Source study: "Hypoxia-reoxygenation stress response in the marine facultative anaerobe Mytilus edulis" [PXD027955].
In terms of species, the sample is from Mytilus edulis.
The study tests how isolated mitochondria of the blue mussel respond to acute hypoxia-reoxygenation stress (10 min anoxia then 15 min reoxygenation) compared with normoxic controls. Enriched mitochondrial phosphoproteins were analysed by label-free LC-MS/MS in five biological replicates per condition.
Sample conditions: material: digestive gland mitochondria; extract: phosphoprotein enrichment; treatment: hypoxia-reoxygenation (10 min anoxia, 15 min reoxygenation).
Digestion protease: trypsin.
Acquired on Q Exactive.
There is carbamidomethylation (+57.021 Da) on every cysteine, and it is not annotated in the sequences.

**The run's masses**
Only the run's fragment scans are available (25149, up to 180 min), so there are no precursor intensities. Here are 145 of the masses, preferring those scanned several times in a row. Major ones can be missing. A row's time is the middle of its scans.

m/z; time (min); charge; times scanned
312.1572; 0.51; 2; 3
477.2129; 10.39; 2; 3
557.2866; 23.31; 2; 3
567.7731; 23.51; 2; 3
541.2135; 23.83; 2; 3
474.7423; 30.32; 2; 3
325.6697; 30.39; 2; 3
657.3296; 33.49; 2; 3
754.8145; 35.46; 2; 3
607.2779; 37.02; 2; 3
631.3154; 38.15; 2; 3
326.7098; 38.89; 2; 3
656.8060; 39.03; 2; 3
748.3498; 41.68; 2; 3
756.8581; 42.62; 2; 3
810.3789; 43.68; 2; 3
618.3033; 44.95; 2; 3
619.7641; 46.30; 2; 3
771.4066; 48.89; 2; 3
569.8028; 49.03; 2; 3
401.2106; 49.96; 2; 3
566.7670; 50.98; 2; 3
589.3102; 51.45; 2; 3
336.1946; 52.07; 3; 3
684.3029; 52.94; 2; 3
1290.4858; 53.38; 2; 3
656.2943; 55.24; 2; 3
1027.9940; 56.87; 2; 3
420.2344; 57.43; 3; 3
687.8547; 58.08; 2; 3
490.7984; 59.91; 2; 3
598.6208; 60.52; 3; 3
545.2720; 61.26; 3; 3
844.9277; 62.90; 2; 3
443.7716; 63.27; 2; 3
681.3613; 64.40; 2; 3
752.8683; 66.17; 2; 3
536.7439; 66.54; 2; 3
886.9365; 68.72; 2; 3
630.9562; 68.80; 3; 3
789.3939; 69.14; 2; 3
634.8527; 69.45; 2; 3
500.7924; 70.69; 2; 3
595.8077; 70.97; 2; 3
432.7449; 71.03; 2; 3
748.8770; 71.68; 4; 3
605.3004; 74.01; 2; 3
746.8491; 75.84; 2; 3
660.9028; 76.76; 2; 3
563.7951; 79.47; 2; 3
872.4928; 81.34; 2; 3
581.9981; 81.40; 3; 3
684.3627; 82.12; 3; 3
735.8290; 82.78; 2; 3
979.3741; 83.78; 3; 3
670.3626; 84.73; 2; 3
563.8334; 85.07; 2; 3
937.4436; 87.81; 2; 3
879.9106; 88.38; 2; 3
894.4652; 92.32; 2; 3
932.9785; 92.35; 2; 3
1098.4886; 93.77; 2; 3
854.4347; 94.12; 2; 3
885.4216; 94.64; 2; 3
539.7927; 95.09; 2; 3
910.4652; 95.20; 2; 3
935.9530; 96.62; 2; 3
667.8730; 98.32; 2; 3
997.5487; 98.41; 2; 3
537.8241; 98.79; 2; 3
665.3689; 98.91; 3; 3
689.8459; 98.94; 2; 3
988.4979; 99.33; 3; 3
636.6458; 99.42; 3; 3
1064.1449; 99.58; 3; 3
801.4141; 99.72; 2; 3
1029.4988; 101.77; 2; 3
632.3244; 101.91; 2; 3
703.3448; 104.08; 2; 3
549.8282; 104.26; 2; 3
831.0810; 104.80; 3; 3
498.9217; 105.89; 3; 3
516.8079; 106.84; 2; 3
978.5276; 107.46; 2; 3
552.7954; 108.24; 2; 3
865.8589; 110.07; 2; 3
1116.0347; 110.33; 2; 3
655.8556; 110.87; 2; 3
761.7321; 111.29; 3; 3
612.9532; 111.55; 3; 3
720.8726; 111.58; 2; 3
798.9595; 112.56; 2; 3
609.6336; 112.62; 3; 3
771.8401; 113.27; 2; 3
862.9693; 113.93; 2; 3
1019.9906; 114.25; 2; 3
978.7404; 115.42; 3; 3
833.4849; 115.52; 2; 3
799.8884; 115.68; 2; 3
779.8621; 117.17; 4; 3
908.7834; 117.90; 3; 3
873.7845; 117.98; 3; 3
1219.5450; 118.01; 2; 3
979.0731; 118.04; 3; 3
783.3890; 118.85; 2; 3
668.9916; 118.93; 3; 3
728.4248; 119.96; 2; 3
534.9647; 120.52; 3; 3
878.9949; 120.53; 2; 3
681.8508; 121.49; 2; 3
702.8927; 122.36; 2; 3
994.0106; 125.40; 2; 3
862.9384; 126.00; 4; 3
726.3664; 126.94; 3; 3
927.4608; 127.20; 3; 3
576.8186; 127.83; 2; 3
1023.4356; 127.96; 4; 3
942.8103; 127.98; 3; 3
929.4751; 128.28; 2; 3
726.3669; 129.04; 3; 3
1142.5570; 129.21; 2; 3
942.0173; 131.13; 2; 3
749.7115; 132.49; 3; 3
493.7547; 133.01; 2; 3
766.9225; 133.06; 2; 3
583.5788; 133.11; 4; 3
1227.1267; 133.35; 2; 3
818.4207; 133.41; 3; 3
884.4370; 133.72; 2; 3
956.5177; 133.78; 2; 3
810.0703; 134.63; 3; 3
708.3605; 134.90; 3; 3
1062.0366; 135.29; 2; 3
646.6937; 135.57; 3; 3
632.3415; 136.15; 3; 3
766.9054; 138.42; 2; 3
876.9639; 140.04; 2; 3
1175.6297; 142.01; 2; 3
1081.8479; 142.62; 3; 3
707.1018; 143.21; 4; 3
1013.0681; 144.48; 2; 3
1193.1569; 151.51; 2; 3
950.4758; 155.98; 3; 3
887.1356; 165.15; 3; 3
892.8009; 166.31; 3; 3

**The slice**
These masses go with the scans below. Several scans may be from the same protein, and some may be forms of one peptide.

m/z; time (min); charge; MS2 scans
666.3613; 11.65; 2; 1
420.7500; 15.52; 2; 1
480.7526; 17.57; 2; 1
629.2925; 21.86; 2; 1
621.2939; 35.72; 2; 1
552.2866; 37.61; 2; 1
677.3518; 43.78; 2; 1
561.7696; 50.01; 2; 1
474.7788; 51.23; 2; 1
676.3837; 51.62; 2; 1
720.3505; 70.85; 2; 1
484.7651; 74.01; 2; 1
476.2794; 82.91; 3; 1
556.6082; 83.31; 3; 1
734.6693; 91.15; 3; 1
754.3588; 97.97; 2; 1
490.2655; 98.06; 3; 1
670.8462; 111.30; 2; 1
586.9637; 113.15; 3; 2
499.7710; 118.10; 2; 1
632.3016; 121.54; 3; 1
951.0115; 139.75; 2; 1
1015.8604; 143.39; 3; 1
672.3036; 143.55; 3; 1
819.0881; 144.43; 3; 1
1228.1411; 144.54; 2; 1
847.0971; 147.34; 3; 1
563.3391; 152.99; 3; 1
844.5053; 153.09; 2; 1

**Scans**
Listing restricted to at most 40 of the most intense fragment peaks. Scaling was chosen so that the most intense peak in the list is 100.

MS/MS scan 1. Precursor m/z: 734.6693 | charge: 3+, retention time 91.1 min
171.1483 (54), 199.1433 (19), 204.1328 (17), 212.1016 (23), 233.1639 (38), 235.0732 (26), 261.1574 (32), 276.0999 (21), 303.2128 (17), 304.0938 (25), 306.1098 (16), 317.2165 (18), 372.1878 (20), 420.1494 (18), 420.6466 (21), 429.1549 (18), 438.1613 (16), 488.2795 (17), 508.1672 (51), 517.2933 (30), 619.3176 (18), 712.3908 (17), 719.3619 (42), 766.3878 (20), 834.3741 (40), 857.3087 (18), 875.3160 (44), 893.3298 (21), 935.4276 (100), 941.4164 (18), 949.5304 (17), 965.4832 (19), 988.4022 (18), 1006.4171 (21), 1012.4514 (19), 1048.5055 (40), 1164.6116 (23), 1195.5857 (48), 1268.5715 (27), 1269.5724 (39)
Labelled peaks: 517.2933 y4; 719.3619 y6; 834.3741 y7; 935.4276 y8; 1048.5055 y9; 1195.5857 y10; 235.0732 b2; 306.1098 b3; 508.1672 b5; 893.3298 b9; 1006.4171 b10; 875.3160 b9-H2O; 988.4022 b10-H2O; 212.1016 int PN; 233.1639 int IF-CO; 261.1574 int IF
Best hit: M[Oxidation]SASDPNSSIFLTDSDEQIK as its M+1 isotope [99%]

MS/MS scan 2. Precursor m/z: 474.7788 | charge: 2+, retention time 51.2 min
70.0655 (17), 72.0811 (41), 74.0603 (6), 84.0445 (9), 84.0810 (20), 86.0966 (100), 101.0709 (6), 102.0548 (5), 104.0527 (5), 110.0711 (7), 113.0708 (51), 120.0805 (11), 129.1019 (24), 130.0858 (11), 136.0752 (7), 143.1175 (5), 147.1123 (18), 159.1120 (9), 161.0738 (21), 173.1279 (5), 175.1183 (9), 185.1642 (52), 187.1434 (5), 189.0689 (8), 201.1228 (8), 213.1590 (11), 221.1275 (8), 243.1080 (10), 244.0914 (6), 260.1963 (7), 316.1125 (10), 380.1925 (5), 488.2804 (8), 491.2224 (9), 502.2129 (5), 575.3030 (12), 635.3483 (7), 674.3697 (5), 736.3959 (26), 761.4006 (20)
Labelled peaks: 147.1123 y1; 488.2804 y4; 635.3483 y5; 736.3959 y6; 213.1590 b2; 129.1019 y1-H2O; 130.0858 y1-NH3; 185.1642 a2; 173.1279 int VT-CO; 201.1228 int VT; 243.1080 int NQ; 491.2224 int TFNQ; 72.0811 imm V; 74.0603 imm T; 84.0445 imm Q-NH3; 84.0810 imm K-NH3; 86.0966 imm L/I; 101.0709 imm Q; 120.0805 imm F
Best hit: LVTFNQVK [99%]

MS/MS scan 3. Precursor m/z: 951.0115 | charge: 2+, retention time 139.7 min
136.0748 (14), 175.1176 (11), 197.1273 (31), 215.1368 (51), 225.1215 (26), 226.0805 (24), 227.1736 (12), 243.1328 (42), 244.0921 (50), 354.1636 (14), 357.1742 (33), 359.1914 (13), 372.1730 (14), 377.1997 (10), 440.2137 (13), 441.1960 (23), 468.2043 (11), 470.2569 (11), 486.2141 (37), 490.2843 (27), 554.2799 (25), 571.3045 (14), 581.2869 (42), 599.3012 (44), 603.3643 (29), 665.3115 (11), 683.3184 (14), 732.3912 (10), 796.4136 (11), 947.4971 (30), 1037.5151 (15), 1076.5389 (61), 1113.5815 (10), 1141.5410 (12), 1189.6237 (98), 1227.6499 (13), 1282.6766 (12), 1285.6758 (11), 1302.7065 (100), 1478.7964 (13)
Labelled peaks: 377.1997 y3; 490.2843 y4; 603.3643 y5; 947.4971 y8; 1076.5389 y9; 1189.6237 y10; 1302.7065 y11; 243.1328 b2; 372.1730 b3; 486.2141 b4; 599.3012 b5; 359.1914 y3-H2O; 1285.6758 y11-NH3; 225.1215 b2-H2O; 354.1636 b3-H2O; 468.2043 b4-H2O; 581.2869 b5-H2O; 215.1368 a2; 571.3045 a5; 226.0805 int EN-H2O; 227.1736 int II; 244.0921 int EN; 357.1742 int LEN; 470.2569 int LENI
Best hit: ELENIILENTELLETK [99%]

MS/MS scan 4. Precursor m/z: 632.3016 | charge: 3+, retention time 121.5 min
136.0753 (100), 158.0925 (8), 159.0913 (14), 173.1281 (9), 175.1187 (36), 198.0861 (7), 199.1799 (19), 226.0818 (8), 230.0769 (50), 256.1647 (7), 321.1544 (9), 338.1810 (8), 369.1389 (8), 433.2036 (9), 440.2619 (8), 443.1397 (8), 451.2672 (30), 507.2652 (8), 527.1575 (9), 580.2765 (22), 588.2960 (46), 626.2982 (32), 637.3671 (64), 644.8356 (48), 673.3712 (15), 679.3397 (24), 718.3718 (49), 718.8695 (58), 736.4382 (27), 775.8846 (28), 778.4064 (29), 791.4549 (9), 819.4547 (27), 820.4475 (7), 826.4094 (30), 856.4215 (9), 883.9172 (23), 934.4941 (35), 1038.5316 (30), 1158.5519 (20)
Labelled peaks: 175.1187 y1; 338.1810 y2; 451.2672 y3; 856.4215 y6; 588.2960 y8 2+; 644.8356 y9 2+; 718.3718 y10 2+; 775.8846 y11 2+; 826.4094 y12 2+; 883.9172 y13 2+; 158.0925 y1-NH3; 321.1544 y2-NH3; 1158.5519 y8-NH3; 226.0818 b2-H2O; 443.1397 b4-NH3; 626.2982 p-H2O 3+; 136.0753 imm Y; 718.8695 y10 2+ M+1
Best hit: QDTDFIYREFELYR [99%]

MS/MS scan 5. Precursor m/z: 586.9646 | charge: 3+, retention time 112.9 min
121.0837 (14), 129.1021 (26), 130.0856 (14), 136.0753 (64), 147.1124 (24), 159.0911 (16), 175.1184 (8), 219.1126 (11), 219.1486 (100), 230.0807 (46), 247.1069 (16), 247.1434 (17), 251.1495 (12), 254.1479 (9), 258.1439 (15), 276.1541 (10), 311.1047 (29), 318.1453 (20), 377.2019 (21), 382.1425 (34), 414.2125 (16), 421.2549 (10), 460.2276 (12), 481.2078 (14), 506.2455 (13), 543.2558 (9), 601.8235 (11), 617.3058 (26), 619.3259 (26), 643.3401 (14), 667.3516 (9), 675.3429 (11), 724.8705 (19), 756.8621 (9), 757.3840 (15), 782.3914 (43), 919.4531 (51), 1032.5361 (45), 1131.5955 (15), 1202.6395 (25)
Labelled peaks: 147.1124 y1; 276.1541 y2; 377.2019 y3; 506.2455 y4; 619.3259 y5; 782.3914 y6; 919.4531 y7; 460.2276 y7 2+; 1032.5361 y8; 1131.5955 y9; 1202.6395 y10; 601.8235 y10 2+; 675.3429 y11 2+; 756.8621 y12 2+; 247.1434 b2; 129.1021 y1-H2O; 130.0856 y1-NH3; 258.1439 y2-H2O; 643.3401 y11-CH4SO 2+; 724.8705 y12-CH4SO 2+; 219.1486 a2; 251.1495 int LH; 311.1047 int YM[Oxidation]; 318.1453 int M[Oxidation]AV; 382.1425 int YM[Oxidation]A; 414.2125 int LHY; 421.2549 int AVLH; 481.2078 int VYM[Oxidation]A; 543.2558 int HYLE; 136.0753 imm Y
Best hit: FVYM[Oxidation]AVLHYLETEK [99%]

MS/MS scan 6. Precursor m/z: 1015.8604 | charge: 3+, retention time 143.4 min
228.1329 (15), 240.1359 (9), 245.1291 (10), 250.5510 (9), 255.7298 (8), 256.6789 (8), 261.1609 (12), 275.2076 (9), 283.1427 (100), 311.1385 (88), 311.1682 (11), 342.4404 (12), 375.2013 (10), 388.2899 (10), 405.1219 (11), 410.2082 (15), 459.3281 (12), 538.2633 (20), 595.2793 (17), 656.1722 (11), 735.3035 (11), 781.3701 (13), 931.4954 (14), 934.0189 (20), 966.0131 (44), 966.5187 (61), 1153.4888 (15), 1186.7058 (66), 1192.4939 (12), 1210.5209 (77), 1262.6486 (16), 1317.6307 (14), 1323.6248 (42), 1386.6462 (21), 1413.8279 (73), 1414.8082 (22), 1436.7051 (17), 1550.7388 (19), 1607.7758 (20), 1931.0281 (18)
Labelled peaks: 275.2076 y2; 388.2899 y3; 459.3281 y4; 1186.7058 y11; 1413.8279 y14; 1931.0281 y18; 966.0131 y18 2+; 311.1385 b2; 410.2082 b3; 538.2633 b4; 934.0189 y18-CH4SO 2+; 283.1427 a2; 228.1329 int VQ; 375.2013 int FVQ; 405.1219 int PCM[Oxidation]; 966.5187 y18 2+ M+1
Best hit: YFVQICTTTPCM[Oxidation]LGGIGSDLILEAIKK as its M+1 isotope [90%]

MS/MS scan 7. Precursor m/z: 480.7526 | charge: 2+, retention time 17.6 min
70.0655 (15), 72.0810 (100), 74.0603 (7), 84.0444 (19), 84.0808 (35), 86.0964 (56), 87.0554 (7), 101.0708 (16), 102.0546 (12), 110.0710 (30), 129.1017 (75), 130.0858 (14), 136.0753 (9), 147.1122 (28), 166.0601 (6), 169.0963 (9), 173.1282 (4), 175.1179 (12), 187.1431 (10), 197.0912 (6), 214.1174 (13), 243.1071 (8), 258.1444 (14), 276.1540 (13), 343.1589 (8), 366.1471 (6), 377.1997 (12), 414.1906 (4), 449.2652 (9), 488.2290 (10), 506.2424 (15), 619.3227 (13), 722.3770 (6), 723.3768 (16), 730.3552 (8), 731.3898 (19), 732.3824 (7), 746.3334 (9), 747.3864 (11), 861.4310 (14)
Labelled peaks: 147.1122 y1; 276.1540 y2; 377.1997 y3; 506.2424 y4; 619.3227 y5; 747.3864 y6; 861.4310 y7; 214.1174 b2; 129.1017 y1-H2O; 130.0858 y1-NH3; 258.1444 y2-H2O; 488.2290 y4-H2O; 730.3552 y6-NH3; 197.0912 b2-NH3; 243.1071 int NQ; 72.0810 imm V; 74.0603 imm T; 84.0444 imm E-H2O; 84.0808 imm K-NH3; 86.0964 imm L/I; 87.0554 imm N; 101.0708 imm Q; 102.0546 imm E
Best hit: VNQLETEK [99%]

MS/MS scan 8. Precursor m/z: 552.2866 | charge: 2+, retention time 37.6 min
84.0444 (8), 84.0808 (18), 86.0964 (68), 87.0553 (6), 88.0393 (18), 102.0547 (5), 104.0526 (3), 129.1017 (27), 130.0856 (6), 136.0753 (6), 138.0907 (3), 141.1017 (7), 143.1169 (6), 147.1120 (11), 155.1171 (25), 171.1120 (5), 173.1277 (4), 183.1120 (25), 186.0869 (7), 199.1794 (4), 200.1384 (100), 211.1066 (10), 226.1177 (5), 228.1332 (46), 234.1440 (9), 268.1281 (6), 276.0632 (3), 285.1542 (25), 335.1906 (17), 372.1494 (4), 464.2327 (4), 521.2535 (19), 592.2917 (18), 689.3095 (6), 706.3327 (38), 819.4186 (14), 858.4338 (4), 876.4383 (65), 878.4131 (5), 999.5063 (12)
Labelled peaks: 147.1120 y1; 234.1440 y2; 335.1906 y3; 464.2327 y4; 521.2535 y5; 592.2917 y6; 706.3327 y7; 819.4186 y8; 876.4383 y9; 228.1332 b2; 285.1542 b3; 129.1017 y1-H2O; 130.0856 y1-NH3; 689.3095 y7-NH3; 858.4338 y9-H2O; 211.1066 b2-NH3; 268.1281 b3-NH3; 87.0553 a1; 200.1384 a2; 143.1169 int LG-CO; 171.1120 int LG; 186.0869 int NA; 372.1494 int NAGE; 84.0444 imm E-H2O; 84.0808 imm K-NH3; 86.0964 imm L/I; 102.0547 imm E
Best hit: NLGINAGETSK [99%]

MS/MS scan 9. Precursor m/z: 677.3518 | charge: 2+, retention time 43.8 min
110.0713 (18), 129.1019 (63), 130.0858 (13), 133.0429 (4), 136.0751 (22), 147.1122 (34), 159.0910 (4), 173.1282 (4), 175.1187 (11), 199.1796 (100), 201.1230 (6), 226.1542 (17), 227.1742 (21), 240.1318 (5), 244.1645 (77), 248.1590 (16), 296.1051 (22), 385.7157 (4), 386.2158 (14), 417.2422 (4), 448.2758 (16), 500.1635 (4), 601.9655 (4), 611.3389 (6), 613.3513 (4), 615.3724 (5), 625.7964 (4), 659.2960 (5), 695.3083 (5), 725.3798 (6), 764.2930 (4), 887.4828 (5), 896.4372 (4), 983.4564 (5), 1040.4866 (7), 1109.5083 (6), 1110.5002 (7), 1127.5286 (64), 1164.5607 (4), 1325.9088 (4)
Labelled peaks: 147.1122 y1; 248.1590 y2; 448.2758 y4; 611.3389 y5; 725.3798 y6; 896.4372 y8; 1040.4866 y10; 1127.5286 y11; 227.1742 b2; 129.1019 y1-H2O; 130.0858 y1-NH3; 1109.5083 y11-H2O; 1110.5002 y11-NH3; 199.1796 a2; 173.1282 int IS-CO; 201.1230 int IS; 136.0751 imm Y
Best hit: LISGSGNNYTVTK [99%]

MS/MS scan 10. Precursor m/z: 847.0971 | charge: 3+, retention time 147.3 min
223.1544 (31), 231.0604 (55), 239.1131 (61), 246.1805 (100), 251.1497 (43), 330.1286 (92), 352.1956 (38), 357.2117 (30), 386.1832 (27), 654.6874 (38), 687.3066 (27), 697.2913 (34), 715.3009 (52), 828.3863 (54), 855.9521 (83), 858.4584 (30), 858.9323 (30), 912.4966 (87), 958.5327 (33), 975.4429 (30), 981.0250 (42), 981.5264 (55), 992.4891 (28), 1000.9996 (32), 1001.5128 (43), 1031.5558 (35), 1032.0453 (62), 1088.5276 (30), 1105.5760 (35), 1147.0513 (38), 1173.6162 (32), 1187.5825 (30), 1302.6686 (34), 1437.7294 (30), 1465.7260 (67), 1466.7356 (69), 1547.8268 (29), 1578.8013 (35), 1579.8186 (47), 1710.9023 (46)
Labelled peaks: 246.1805 y2; 1547.8268 y13; 1710.9023 y14; 855.9521 y14 2+; 912.4966 y15 2+; 981.0250 y16 2+; 1031.5558 y17 2+; 231.0604 b2; 330.1286 b3; 715.3009 b6; 828.3863 b7; 1000.9996 b17 2+; 1147.0513 b19 2+; 357.2117 y3-H2O; 697.2913 b6-H2O; 992.4891 b17-NH3 2+; 687.3066 a6; 223.1544 int HL-CO; 239.1131 int TH; 251.1497 int HL; 352.1956 int THL; 386.1832 int FTH; 981.5264 y16 2+ M+1
Best hit: DDVFTHLYTLIVRPDNTYEVK as its M+1 isotope [90%]

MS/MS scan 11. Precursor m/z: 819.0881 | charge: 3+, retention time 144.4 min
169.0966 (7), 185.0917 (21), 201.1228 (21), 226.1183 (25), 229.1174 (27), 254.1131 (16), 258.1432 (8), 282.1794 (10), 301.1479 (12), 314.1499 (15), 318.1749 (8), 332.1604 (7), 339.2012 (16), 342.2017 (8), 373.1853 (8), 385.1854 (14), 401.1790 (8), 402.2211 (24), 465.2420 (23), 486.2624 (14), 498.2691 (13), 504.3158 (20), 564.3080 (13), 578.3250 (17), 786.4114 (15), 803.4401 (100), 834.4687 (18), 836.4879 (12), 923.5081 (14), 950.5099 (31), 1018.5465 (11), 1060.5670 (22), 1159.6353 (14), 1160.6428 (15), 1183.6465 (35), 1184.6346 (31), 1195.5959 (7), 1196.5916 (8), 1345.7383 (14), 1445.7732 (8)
Labelled peaks: 318.1749 y3; 465.2420 y4; 578.3250 y5; 803.4401 y7; 402.2211 y7 2+; 950.5099 y8; 1195.5959 y11; 201.1228 b2; 301.1479 y3-NH3; 786.4114 y7-NH3; 498.2691 b5-H2O; 282.1794 int PAI; 314.1499 int SFP-H2O; 332.1604 int SFP; 339.2012 int PQI; 373.1853 int FPQ; 1196.5916 y11 M+1
Best hit: ISFPAIQATPSFSSAFPQIFNGK [90%]

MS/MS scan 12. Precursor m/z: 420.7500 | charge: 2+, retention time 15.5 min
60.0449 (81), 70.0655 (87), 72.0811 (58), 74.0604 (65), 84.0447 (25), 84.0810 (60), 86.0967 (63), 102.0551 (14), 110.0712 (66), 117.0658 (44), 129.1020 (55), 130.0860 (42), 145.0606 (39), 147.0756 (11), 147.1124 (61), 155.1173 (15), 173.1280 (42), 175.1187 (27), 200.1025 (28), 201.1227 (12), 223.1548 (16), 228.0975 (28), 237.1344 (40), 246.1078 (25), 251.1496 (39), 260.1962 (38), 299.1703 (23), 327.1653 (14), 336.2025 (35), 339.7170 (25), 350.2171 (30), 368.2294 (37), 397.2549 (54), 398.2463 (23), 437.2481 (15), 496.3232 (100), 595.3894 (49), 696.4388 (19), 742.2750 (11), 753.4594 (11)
Labelled peaks: 147.1124 y1; 260.1962 y2; 397.2549 y3; 496.3232 y4; 595.3894 y5; 696.4388 y6; 753.4594 y7; 145.0606 b2; 246.1078 b3; 129.1020 y1-H2O; 130.0860 y1-NH3; 339.7170 y6-H2O 2+; 368.2294 y7-H2O 2+; 228.0975 b3-H2O; 327.1653 b4-H2O; 60.0449 a1; 117.0658 a2; 173.1280 int TV-CO; 201.1227 int TV; 223.1548 int HL-CO; 237.1344 int VH; 251.1496 int HL; 336.2025 int VVH; 350.2171 int VHL; 437.2481 int TVVH; 72.0811 imm V; 74.0604 imm T; 84.0810 imm K-NH3; 86.0967 imm L/I; 110.0712 imm H
Best hit: SGTVVHLK [99%]

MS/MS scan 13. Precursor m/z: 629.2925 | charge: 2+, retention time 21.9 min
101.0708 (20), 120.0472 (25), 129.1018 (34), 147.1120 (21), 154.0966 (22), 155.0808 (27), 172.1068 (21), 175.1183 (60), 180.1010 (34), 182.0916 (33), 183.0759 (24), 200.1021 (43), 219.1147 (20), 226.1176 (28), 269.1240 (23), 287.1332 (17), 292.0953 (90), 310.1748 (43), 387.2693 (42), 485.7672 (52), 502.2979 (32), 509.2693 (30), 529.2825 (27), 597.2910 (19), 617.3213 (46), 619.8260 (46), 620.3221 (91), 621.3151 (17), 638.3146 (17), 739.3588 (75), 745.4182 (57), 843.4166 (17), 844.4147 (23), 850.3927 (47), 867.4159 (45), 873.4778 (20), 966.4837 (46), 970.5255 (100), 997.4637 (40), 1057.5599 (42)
Labelled peaks: 147.1120 y1; 310.1748 y2; 509.2693 y4; 638.3146 y5; 739.3588 y6; 867.4159 y7; 966.4837 y8; 292.0953 b3; 129.1018 y1-H2O; 850.3927 y7-NH3; 597.2910 p-CH4SO 2+; 101.0708 imm Q
Best hit: SGM[Oxidation]VQTEAQYK [99%]

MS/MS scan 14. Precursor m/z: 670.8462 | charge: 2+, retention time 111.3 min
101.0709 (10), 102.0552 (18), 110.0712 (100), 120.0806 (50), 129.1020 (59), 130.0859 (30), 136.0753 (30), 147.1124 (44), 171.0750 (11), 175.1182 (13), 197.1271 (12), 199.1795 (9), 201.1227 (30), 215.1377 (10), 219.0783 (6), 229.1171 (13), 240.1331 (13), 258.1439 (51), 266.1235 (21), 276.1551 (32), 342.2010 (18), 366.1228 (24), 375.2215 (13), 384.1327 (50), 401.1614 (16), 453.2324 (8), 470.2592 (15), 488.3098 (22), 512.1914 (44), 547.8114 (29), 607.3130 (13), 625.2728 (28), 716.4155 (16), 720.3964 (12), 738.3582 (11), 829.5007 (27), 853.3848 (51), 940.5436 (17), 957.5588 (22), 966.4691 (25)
Labelled peaks: 147.1124 y1; 276.1551 y2; 375.2215 y3; 488.3098 y4; 716.4155 y6; 829.5007 y7; 957.5588 y8; 547.8114 y9 2+; 384.1327 b3; 512.1914 b4; 625.2728 b5; 738.3582 b6; 853.3848 b7; 966.4691 b8; 129.1020 y1-H2O; 130.0859 y1-NH3; 258.1439 y2-H2O; 366.1228 b3-H2O; 219.0783 a2; 201.1227 int LD-CO; 229.1171 int LD; 266.1235 int HQ; 342.2010 int ILD; 470.2592 int QILD; 101.0709 imm Q; 102.0552 imm E; 110.0712 imm H
Best hit: DMHQILDLVEK [99%]

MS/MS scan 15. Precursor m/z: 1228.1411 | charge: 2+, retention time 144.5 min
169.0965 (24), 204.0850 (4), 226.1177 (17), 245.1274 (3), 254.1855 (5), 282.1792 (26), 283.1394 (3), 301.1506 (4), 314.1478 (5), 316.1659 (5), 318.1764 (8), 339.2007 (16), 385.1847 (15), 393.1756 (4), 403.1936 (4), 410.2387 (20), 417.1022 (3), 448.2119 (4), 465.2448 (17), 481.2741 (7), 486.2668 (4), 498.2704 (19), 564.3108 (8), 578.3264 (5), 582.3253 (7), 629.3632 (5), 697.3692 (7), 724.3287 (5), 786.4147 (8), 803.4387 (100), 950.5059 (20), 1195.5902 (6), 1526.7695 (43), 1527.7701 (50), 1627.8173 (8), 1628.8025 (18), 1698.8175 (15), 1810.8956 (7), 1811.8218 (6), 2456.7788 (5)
The same neutral mass as scan 11, at another charge and at about the same time. Recurring here: that scan's y3, y4, y5, y7 and y8.
Labelled peaks: 318.1764 y3; 465.2448 y4; 578.3264 y5; 803.4387 y7; 950.5059 y8; 1526.7695 y14; 1627.8173 y15; 629.3632 b6; 301.1506 y3-NH3; 448.2119 y4-NH3; 786.4147 y7-NH3; 498.2704 b5-H2O; 169.0965 int PA; 226.1177 int PQ; 245.1274 int FP; 282.1792 int PAI; 316.1659 int FPA; 339.2007 int PQI; 393.1756 int FSSA; 403.1936 int SFPA; 410.2387 int PAIQ; 481.2741 int PAIQA; 486.2668 int FPQI; 582.3253 int PAIQAT; 1527.7701 y14 M+1
Best hit: ISFPAIQATPSFSSAFPQIFNGK [90%]

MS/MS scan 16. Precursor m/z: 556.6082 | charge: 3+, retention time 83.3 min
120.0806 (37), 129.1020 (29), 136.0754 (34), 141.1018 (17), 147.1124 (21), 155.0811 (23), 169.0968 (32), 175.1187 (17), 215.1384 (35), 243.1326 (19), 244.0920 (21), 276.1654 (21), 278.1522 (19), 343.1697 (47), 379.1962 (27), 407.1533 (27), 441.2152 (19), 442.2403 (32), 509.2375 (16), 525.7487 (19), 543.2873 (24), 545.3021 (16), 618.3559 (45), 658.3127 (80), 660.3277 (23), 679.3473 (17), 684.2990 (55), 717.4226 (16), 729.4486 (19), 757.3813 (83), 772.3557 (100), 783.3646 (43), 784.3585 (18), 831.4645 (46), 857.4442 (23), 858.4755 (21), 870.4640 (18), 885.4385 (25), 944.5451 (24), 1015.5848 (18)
Labelled peaks: 147.1124 y1; 278.1522 y2; 441.2152 y3; 684.2990 y5; 783.3646 y6; 343.1697 b3; 442.2403 b4; 543.2873 b5; 658.3127 b6; 772.3557 b7; 885.4385 b8; 129.1020 y1-H2O; 857.4442 a8; 244.0920 int NE; 407.1533 int NEY; 136.0754 imm Y
Best hit: RADVTDNLVNEYMK [99%]

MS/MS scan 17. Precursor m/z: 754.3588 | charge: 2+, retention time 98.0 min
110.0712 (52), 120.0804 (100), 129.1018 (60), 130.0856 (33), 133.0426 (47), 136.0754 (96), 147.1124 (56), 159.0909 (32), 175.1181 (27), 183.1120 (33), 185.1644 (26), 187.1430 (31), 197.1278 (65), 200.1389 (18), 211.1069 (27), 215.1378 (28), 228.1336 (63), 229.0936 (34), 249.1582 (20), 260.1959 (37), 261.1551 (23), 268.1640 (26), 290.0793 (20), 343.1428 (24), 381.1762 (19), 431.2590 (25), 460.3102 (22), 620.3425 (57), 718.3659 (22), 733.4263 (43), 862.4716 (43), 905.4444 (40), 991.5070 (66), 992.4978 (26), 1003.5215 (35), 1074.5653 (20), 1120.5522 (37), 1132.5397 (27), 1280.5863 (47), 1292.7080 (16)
Labelled peaks: 147.1124 y1; 260.1959 y2; 460.3102 y4; 620.3425 y5; 733.4263 y6; 862.4716 y7; 991.5070 y8; 1120.5522 y9; 1280.5863 y10; 228.1336 b2; 129.1018 y1-H2O; 130.0856 y1-NH3; 211.1069 b2-NH3; 200.1389 a2; 133.0426 imm C(cam)
Best hit: LNCEEEICSILK [99%]

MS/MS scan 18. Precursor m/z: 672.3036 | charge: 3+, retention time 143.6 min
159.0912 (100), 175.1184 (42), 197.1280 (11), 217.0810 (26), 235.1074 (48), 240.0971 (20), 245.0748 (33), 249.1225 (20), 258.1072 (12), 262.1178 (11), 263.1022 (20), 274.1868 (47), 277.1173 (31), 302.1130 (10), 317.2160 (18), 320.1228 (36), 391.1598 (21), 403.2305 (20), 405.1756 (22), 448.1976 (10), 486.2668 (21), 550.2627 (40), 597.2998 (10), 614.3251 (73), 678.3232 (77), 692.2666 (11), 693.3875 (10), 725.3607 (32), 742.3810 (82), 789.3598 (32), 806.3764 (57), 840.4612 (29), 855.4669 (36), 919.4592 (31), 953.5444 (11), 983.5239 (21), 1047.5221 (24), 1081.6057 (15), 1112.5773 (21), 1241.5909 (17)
Labelled peaks: 175.1184 y1; 274.1868 y2; 403.2305 y3; 550.2627 y4; 678.3232 y5; 806.3764 y6; 919.4592 y7; 1047.5221 y8; 262.1178 b3; 448.1976 b4; 692.2666 b6; 486.2668 y4-CH4SO; 614.3251 y5-CH4SO; 742.3810 y6-CH4SO; 789.3598 y6-NH3; 855.4669 y7-CH4SO; 983.5239 y8-CH4SO; 217.0810 int DE-CO; 240.0971 int EQ-H2O; 245.0748 int DE; 249.1225 int EF-CO; 258.1072 int EQ; 277.1173 int EF; 302.1130 int WD; 405.1756 int FEQ; 159.0912 imm W
Best hit: GGFWDEFEQLQQM[Oxidation]EVR [99%]

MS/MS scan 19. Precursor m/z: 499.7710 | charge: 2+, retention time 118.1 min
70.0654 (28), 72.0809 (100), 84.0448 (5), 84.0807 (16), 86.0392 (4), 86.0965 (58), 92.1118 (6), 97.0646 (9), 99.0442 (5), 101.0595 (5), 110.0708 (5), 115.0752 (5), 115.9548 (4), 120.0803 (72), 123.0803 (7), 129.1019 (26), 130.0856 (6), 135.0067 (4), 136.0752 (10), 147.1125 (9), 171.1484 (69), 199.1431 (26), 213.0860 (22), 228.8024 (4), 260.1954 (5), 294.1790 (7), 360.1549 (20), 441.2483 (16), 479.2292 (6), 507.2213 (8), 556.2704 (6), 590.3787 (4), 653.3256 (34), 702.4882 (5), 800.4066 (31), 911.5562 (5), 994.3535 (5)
Labelled peaks: 147.1125 y1; 294.1790 y2; 441.2483 y3; 556.2704 y4; 653.3256 y5; 800.4066 y6; 199.1431 b2; 129.1019 y1-H2O; 130.0856 y1-NH3; 171.1484 a2; 213.0860 int PD; 360.1549 int FPD; 507.2213 int FPDF; 70.0654 imm P; 72.0809 imm V; 84.0807 imm K-NH3; 120.0803 imm F
Best hit: VVFPDFFK [99%]

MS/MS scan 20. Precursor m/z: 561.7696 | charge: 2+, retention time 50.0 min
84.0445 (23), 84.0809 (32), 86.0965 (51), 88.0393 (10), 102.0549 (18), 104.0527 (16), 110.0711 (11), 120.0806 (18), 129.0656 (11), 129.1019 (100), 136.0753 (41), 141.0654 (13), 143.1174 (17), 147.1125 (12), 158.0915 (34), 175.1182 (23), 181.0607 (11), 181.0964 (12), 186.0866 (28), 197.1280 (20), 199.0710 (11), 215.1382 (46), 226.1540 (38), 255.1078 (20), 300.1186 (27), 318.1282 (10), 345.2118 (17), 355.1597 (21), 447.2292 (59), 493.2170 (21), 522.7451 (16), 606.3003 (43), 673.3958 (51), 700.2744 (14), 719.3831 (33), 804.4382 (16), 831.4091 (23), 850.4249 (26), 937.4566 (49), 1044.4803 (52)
Labelled peaks: 175.1182 y1; 493.2170 y4; 606.3003 y5; 719.3831 y6; 850.4249 y7; 937.4566 y8; 186.0866 b2; 255.1078 b3-H2O; 158.0915 a2; 86.0965 imm L/I; 104.0527 imm M
Best hit: NASMIICGTR [90%]

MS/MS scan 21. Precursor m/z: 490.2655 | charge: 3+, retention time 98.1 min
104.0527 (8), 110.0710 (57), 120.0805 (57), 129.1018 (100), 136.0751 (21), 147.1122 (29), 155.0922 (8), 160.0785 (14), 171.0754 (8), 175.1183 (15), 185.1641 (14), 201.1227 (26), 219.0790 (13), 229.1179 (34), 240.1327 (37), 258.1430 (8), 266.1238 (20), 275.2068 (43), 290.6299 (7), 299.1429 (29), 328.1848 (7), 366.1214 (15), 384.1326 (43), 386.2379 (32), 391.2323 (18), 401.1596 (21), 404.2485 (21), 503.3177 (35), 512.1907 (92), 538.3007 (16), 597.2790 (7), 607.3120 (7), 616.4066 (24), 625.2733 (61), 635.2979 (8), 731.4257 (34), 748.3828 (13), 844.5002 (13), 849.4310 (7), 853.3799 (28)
Against scan 14, this peptide measures about 128.10 Da heavier. Shared peaks include scan 14's b3, b4, b5, b7 and y1. Shifted by that mass: that scan's y2 to 404.2485 (y3 here), y3 to 503.3177 (y4 here), y4 to 616.4066 (y5 here).
Labelled peaks: 147.1122 y1; 275.2068 y2; 404.2485 y3; 503.3177 y4; 616.4066 y5; 731.4257 y6; 384.1326 b3; 512.1907 b4; 625.2733 b5; 853.3799 b7; 129.1018 y1-H2O; 386.2379 y3-H2O; 366.1214 b3-H2O; 219.0790 a2; 597.2790 a5; 201.1227 int LD-CO; 229.1179 int LD; 240.1327 int EK-H2O; 258.1430 int EK; 266.1238 int HQ; 328.1848 int DLV; 104.0527 imm M; 110.0710 imm H
Best hit: DMHQILDLVEKK [99%]

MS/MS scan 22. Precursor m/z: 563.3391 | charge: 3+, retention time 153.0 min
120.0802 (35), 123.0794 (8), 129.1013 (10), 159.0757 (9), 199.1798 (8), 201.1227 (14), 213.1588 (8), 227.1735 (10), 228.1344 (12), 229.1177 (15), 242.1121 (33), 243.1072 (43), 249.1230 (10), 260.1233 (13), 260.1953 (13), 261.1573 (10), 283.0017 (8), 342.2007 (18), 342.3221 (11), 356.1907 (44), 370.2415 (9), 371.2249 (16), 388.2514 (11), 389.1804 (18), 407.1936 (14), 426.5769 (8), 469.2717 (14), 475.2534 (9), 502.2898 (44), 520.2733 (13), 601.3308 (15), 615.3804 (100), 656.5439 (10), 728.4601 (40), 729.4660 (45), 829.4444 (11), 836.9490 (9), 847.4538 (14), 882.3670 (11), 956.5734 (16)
Labelled peaks: 260.1953 y2; 388.2514 y3; 502.2898 y4; 615.3804 y5; 728.4601 y6; 956.5734 y8; 159.0757 b2; 260.1233 b3; 407.1936 b4; 520.2733 b5; 847.4538 b8; 129.1013 y1-H2O; 370.2415 y3-H2O; 371.2249 y3-NH3; 242.1121 b3-H2O; 389.1804 b4-H2O; 601.3308 b6-H2O; 829.4444 b8-H2O; 199.1798 int II-CO; 201.1227 int ID-CO; 213.1588 int IV; 227.1735 int II; 228.1344 int LN; 229.1177 int ID; 243.1072 int NQ; 249.1230 int TF; 261.1573 int FI; 342.2007 int IDI; 356.1907 int LNQ; 469.2717 int ILNQ; 120.0802 imm F
Best hit: TGTFIVIDIILNQIK [99%]

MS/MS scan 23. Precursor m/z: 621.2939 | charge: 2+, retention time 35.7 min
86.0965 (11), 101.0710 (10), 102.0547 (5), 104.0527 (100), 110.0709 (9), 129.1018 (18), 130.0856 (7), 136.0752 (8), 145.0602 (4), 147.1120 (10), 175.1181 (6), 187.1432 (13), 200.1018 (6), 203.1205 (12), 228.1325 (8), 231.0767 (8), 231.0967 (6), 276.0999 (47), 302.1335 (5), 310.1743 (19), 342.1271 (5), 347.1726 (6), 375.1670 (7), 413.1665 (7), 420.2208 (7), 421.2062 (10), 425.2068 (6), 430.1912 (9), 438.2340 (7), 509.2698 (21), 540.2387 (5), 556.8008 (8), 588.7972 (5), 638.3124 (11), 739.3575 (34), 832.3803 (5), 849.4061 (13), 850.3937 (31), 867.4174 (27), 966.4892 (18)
Compared with scan 13, the neutral mass is about 16.00 Da lighter. The peaks in common include scan 13's y1, y2, y4, y5, y6, y7 and y8. Shifted by that mass: that scan's b3 to 276.0999.
Labelled peaks: 147.1120 y1; 310.1743 y2; 438.2340 y3; 509.2698 y4; 638.3124 y5; 739.3575 y6; 867.4174 y7; 966.4892 y8; 145.0602 b2; 276.0999 b3; 375.1670 b4; 129.1018 y1-H2O; 130.0856 y1-NH3; 420.2208 y3-H2O; 421.2062 y3-NH3; 849.4061 y7-H2O; 850.3937 y7-NH3; 425.2068 y7-H2O 2+; 347.1726 a4; 200.1018 int AQ; 228.1325 int VQ; 231.0967 int TE; 302.1335 int TEA; 430.1912 int QTEA; 101.0710 imm Q; 102.0547 imm E; 104.0527 imm M; 136.0752 imm Y
Best hit: SGMVQTEAQYK [99%]

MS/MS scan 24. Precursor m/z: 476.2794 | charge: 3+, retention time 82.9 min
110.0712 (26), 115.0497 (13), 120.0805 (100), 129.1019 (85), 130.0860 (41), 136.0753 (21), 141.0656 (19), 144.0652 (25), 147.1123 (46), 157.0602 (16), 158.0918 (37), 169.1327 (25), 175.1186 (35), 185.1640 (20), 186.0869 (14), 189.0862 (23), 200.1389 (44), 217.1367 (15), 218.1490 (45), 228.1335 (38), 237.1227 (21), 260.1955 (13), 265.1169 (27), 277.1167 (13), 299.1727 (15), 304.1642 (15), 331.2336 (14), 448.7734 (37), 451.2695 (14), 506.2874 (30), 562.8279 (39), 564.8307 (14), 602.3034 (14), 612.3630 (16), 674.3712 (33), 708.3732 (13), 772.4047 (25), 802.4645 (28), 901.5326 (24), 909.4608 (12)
Labelled peaks: 147.1123 y1; 218.1490 y2; 331.2336 y3; 674.3712 y6; 802.4645 y7; 901.5326 y8; 451.2695 y8 2+; 564.8307 y10 2+; 186.0869 b2; 299.1727 b3; 129.1019 y1-H2O; 130.0860 y1-NH3; 200.1389 y2-H2O; 158.0918 a2
Best hit: NALNIVKDDLIAK [99%]

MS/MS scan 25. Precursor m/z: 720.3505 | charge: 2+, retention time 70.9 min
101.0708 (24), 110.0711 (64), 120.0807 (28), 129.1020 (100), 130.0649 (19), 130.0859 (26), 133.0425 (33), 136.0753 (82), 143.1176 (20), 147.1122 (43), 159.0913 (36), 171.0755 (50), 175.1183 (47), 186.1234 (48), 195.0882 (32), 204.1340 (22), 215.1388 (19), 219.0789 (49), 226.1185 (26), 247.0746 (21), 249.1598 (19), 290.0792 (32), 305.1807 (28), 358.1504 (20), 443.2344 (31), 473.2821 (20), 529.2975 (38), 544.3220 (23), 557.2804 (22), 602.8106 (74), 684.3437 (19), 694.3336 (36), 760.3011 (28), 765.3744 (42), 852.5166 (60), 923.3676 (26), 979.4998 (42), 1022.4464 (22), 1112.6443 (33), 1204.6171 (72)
Labelled peaks: 147.1122 y1; 204.1340 y2; 305.1807 y3; 195.0882 b2; 358.1504 b3; 760.3011 b6; 923.3676 b7; 1022.4464 b8; 129.1020 y1-H2O; 130.0859 y1-NH3; 186.1234 y2-H2O; 110.0711 imm H; 133.0425 imm C(cam); 136.0753 imm Y
Best hit: HGYICEYVLTGK [99%]

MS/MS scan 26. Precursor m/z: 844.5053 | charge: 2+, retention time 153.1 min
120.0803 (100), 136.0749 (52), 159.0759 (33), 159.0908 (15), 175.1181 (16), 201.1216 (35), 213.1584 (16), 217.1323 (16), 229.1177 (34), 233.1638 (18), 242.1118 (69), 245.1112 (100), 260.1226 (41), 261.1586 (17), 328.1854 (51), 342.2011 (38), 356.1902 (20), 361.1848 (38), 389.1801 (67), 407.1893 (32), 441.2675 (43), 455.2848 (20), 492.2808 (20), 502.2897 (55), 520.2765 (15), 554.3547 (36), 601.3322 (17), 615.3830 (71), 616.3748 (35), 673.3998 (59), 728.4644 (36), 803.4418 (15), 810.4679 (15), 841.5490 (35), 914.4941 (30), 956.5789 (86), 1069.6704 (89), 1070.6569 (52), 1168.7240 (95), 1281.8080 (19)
The same neutral mass as scan 22, at another charge and at about the same time. Recurring here: scan 22's b2, b3, b4, b5, y4, y5, y6 and y8.
Labelled peaks: 502.2897 y4; 615.3830 y5; 728.4644 y6; 841.5490 y7; 956.5789 y8; 1069.6704 y9; 1168.7240 y10; 1281.8080 y11; 159.0759 b2; 260.1226 b3; 407.1893 b4; 520.2765 b5; 242.1118 b3-H2O; 389.1801 b4-H2O; 601.3322 b6-H2O; 492.2808 a5; 201.1216 int ID-CO; 213.1584 int IV; 229.1177 int ID; 233.1638 int FI-CO; 261.1586 int FI; 328.1854 int VID; 342.2011 int IDI; 356.1902 int LNQ; 441.2675 int IVID; 455.2848 int IDII; 120.0803 imm F
Best hit: TGTFIVIDIILNQIK [99%]

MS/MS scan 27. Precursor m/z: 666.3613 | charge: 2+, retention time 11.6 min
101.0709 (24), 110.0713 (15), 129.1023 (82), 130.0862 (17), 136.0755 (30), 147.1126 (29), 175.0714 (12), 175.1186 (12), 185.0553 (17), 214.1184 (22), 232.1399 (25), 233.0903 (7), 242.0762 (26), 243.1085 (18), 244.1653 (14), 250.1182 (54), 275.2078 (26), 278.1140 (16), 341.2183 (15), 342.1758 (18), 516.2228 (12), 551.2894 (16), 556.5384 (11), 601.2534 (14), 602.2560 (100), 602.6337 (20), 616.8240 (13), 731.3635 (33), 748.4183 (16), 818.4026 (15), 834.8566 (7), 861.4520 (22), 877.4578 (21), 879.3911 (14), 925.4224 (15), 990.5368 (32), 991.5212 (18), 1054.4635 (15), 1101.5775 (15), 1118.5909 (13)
Against scan 7, the neutral mass is about 371.22 Da heavier. The peaks in common include scan 7's b2 and y1. Moved by the same mass: that scan's y3 to 748.4183 (y6 here), y4 to 877.4578 (y7 here), y5 to 990.5368 (y8 here), y6 to 1118.5909 (y9 here).
Labelled peaks: 147.1126 y1; 275.2078 y2; 748.4183 y6; 877.4578 y7; 990.5368 y8; 1118.5909 y9; 616.8240 y10 2+; 214.1184 b2; 342.1758 b3; 129.1023 y1-H2O; 130.0862 y1-NH3; 1101.5775 y9-NH3; 551.2894 y9-NH3 2+; 101.0709 imm Q
Best hit: VNQLETEKDKK [99%]

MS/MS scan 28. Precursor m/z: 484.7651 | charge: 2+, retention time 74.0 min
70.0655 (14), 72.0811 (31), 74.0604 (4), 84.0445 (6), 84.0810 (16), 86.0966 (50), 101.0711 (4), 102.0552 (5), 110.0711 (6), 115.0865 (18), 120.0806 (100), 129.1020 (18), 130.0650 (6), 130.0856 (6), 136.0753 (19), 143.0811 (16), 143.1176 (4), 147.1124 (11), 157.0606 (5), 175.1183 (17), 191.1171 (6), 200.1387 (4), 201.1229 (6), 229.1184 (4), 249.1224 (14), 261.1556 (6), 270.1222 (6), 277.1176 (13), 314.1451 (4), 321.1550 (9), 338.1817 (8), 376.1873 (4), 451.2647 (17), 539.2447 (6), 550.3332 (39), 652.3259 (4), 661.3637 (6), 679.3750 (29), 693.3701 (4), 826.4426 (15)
Labelled peaks: 175.1183 y1; 338.1817 y2; 451.2647 y3; 550.3332 y4; 679.3750 y5; 826.4426 y6; 143.0811 b2; 321.1550 y2-NH3; 661.3637 y5-H2O; 115.0865 a2; 201.1229 int EV-CO; 229.1184 int EV; 249.1224 int FE-CO; 277.1176 int FE; 376.1873 int FEV; 72.0811 imm V; 84.0445 imm E-H2O; 86.0966 imm L/I; 102.0552 imm E; 120.0806 imm F; 136.0753 imm Y
Best hit: AAFEVIYR [99%]

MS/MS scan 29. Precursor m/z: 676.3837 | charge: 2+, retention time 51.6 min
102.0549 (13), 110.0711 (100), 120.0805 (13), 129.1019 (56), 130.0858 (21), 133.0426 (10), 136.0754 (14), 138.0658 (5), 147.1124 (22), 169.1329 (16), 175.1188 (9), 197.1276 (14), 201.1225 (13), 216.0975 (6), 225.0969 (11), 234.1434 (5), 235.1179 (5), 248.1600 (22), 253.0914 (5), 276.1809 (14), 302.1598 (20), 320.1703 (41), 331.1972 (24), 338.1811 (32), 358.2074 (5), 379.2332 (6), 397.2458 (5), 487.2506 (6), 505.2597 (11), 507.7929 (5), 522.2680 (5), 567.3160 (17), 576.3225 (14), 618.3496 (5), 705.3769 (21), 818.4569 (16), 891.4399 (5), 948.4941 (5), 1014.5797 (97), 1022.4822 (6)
Labelled peaks: 147.1124 y1; 248.1600 y2; 505.2597 y4; 618.3496 y5; 705.3769 y6; 818.4569 y7; 1014.5797 y9; 507.7929 y9 2+; 576.3225 y10 2+; 201.1225 b2; 338.1811 b3; 129.1019 y1-H2O; 130.0858 y1-NH3; 358.2074 y3-H2O; 487.2506 y4-H2O; 567.3160 y10-H2O 2+; 320.1703 b3-H2O; 169.1329 int PV-CO; 197.1276 int PV; 225.0969 int SH; 235.1179 int HP; 397.2458 int PVLS; 102.0549 imm E; 110.0711 imm H
Best hit: LSHPVLSIEQTK [99%]

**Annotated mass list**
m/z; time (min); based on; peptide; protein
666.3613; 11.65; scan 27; VNQLETEKDKK; Tyrosine-protein phosphatase non-receptor type (A0A8S3PZ24)
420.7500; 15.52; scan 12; SGTVVHLK; Tyrosine-protein phosphatase non-receptor type (A0A8S3PZ24)
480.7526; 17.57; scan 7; VNQLETEK; Tyrosine-protein phosphatase non-receptor type (A0A8S3PZ24)
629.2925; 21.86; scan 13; SGM[Oxidation]VQTEAQYK; Tyrosine-protein phosphatase non-receptor type (A0A8S3PZ24)
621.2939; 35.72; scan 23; SGMVQTEAQYK; Tyrosine-protein phosphatase non-receptor type (A0A8S3PZ24)
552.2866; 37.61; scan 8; NLGINAGETSK; NDUFV2 (A0A8S3T3R2)
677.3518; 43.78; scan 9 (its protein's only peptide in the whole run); LISGSGNNYTVTK; BRCT domain-containing protein (A0A8S3S5Y1) (rests on one peptide)
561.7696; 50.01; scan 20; NASMIICGTR; UspA domain-containing protein (A0A8S3QCV8)
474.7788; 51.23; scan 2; LVTFNQVK; Tryptophan--tRNA ligase, cytoplasmic (A0A8S3PQD7)
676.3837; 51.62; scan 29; LSHPVLSIEQTK; monoamine oxidase (A0A8S3UL00)
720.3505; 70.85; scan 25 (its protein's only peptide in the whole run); HGYICEYVLTGK; MRC (A0A8S3UAQ5) (rests on one peptide)
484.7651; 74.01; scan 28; AAFEVIYR; monoamine oxidase (A0A8S3UL00)
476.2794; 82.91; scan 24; NALNIVKDDLIAK; SPAG9 (A0A8S3R9W6)
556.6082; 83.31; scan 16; RADVTDNLVNEYMK; Tryptophan--tRNA ligase, cytoplasmic (A0A8S3PQD7)
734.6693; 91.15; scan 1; M[Oxidation]SASDPNSSIFLTDSDEQIK as its M+1 isotope; Tryptophan--tRNA ligase, cytoplasmic (A0A8S3PQD7)
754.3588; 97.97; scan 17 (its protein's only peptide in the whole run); LNCEEEICSILK; PNKP (A0A8S3SZG6) (rests on one peptide)
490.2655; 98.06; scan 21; DMHQILDLVEKK; Tryptophan--tRNA ligase, cytoplasmic (A0A8S3PQD7)
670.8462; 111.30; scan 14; DMHQILDLVEK; Tryptophan--tRNA ligase, cytoplasmic (A0A8S3PQD7)
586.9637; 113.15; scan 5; FVYM[Oxidation]AVLHYLETEK; Tyrosine-protein phosphatase non-receptor type (A0A8S3PZ24)
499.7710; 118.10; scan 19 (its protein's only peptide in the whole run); VVFPDFFK; MGAM (A0A8S3VSN9) (rests on one peptide)
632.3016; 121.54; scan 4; QDTDFIYREFELYR; Tyrosine-protein phosphatase non-receptor type (A0A8S3PZ24)
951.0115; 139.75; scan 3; ELENIILENTELLETK; SPAG9 (A0A8S3R9W6)
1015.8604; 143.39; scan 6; YFVQICTTTPCM[Oxidation]LGGIGSDLILEAIKK as its M+1 isotope; NDUFV2 (A0A8S3T3R2)
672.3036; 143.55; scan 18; GGFWDEFEQLQQM[Oxidation]EVR; Tyrosine-protein phosphatase non-receptor type (A0A8S3PZ24)
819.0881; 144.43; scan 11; ISFPAIQATPSFSSAFPQIFNGK; Tryptophan--tRNA ligase, cytoplasmic (A0A8S3PQD7)
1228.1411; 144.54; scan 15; ISFPAIQATPSFSSAFPQIFNGK; Tryptophan--tRNA ligase, cytoplasmic (A0A8S3PQD7)
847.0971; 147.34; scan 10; DDVFTHLYTLIVRPDNTYEVK as its M+1 isotope; Calreticulin (A0A8S3R7D4)
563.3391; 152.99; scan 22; TGTFIVIDIILNQIK; Tyrosine-protein phosphatase non-receptor type (A0A8S3PZ24)
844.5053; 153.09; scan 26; TGTFIVIDIILNQIK; Tyrosine-protein phosphatase non-receptor type (A0A8S3PZ24)

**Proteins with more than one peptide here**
- Scans 1, 2, 11, 14, 15, 16 and 21: 6 peptides of Tryptophan--tRNA ligase, cytoplasmic (MEDL_639, A0A8S3PQD7). These scans cover residues 81-92, 196-203, 217-239, 289-308 and 388-401 of its 409 residues.
- Scans 3 and 24: 2 peptides of SPAG9 (MEDL_18121, A0A8S3R9W6). These scans cover residues 497-525 of its 531 residues.
- Scans 4, 5, 7, 12, 13, 18, 22, 23, 26 and 27: 8 peptides of Tyrosine-protein phosphatase non-receptor type (MEDL_4107, A0A8S3PZ24). These scans cover residues 220-227, 244-254, 297-312, 449-462, 530-544 and 566-590 of its 660 residues.
- Scans 6 and 8: 2 peptides of NDUFV2 (MEDL_39194, A0A8S3T3R2). These scans cover residues 124-161 of its 248 residues.
- Scans 28 and 29: 2 peptides of monoamine oxidase (MEDL_58227, A0A8S3UL00). These scans cover residues 336-347 and 550-557 of its 613 residues.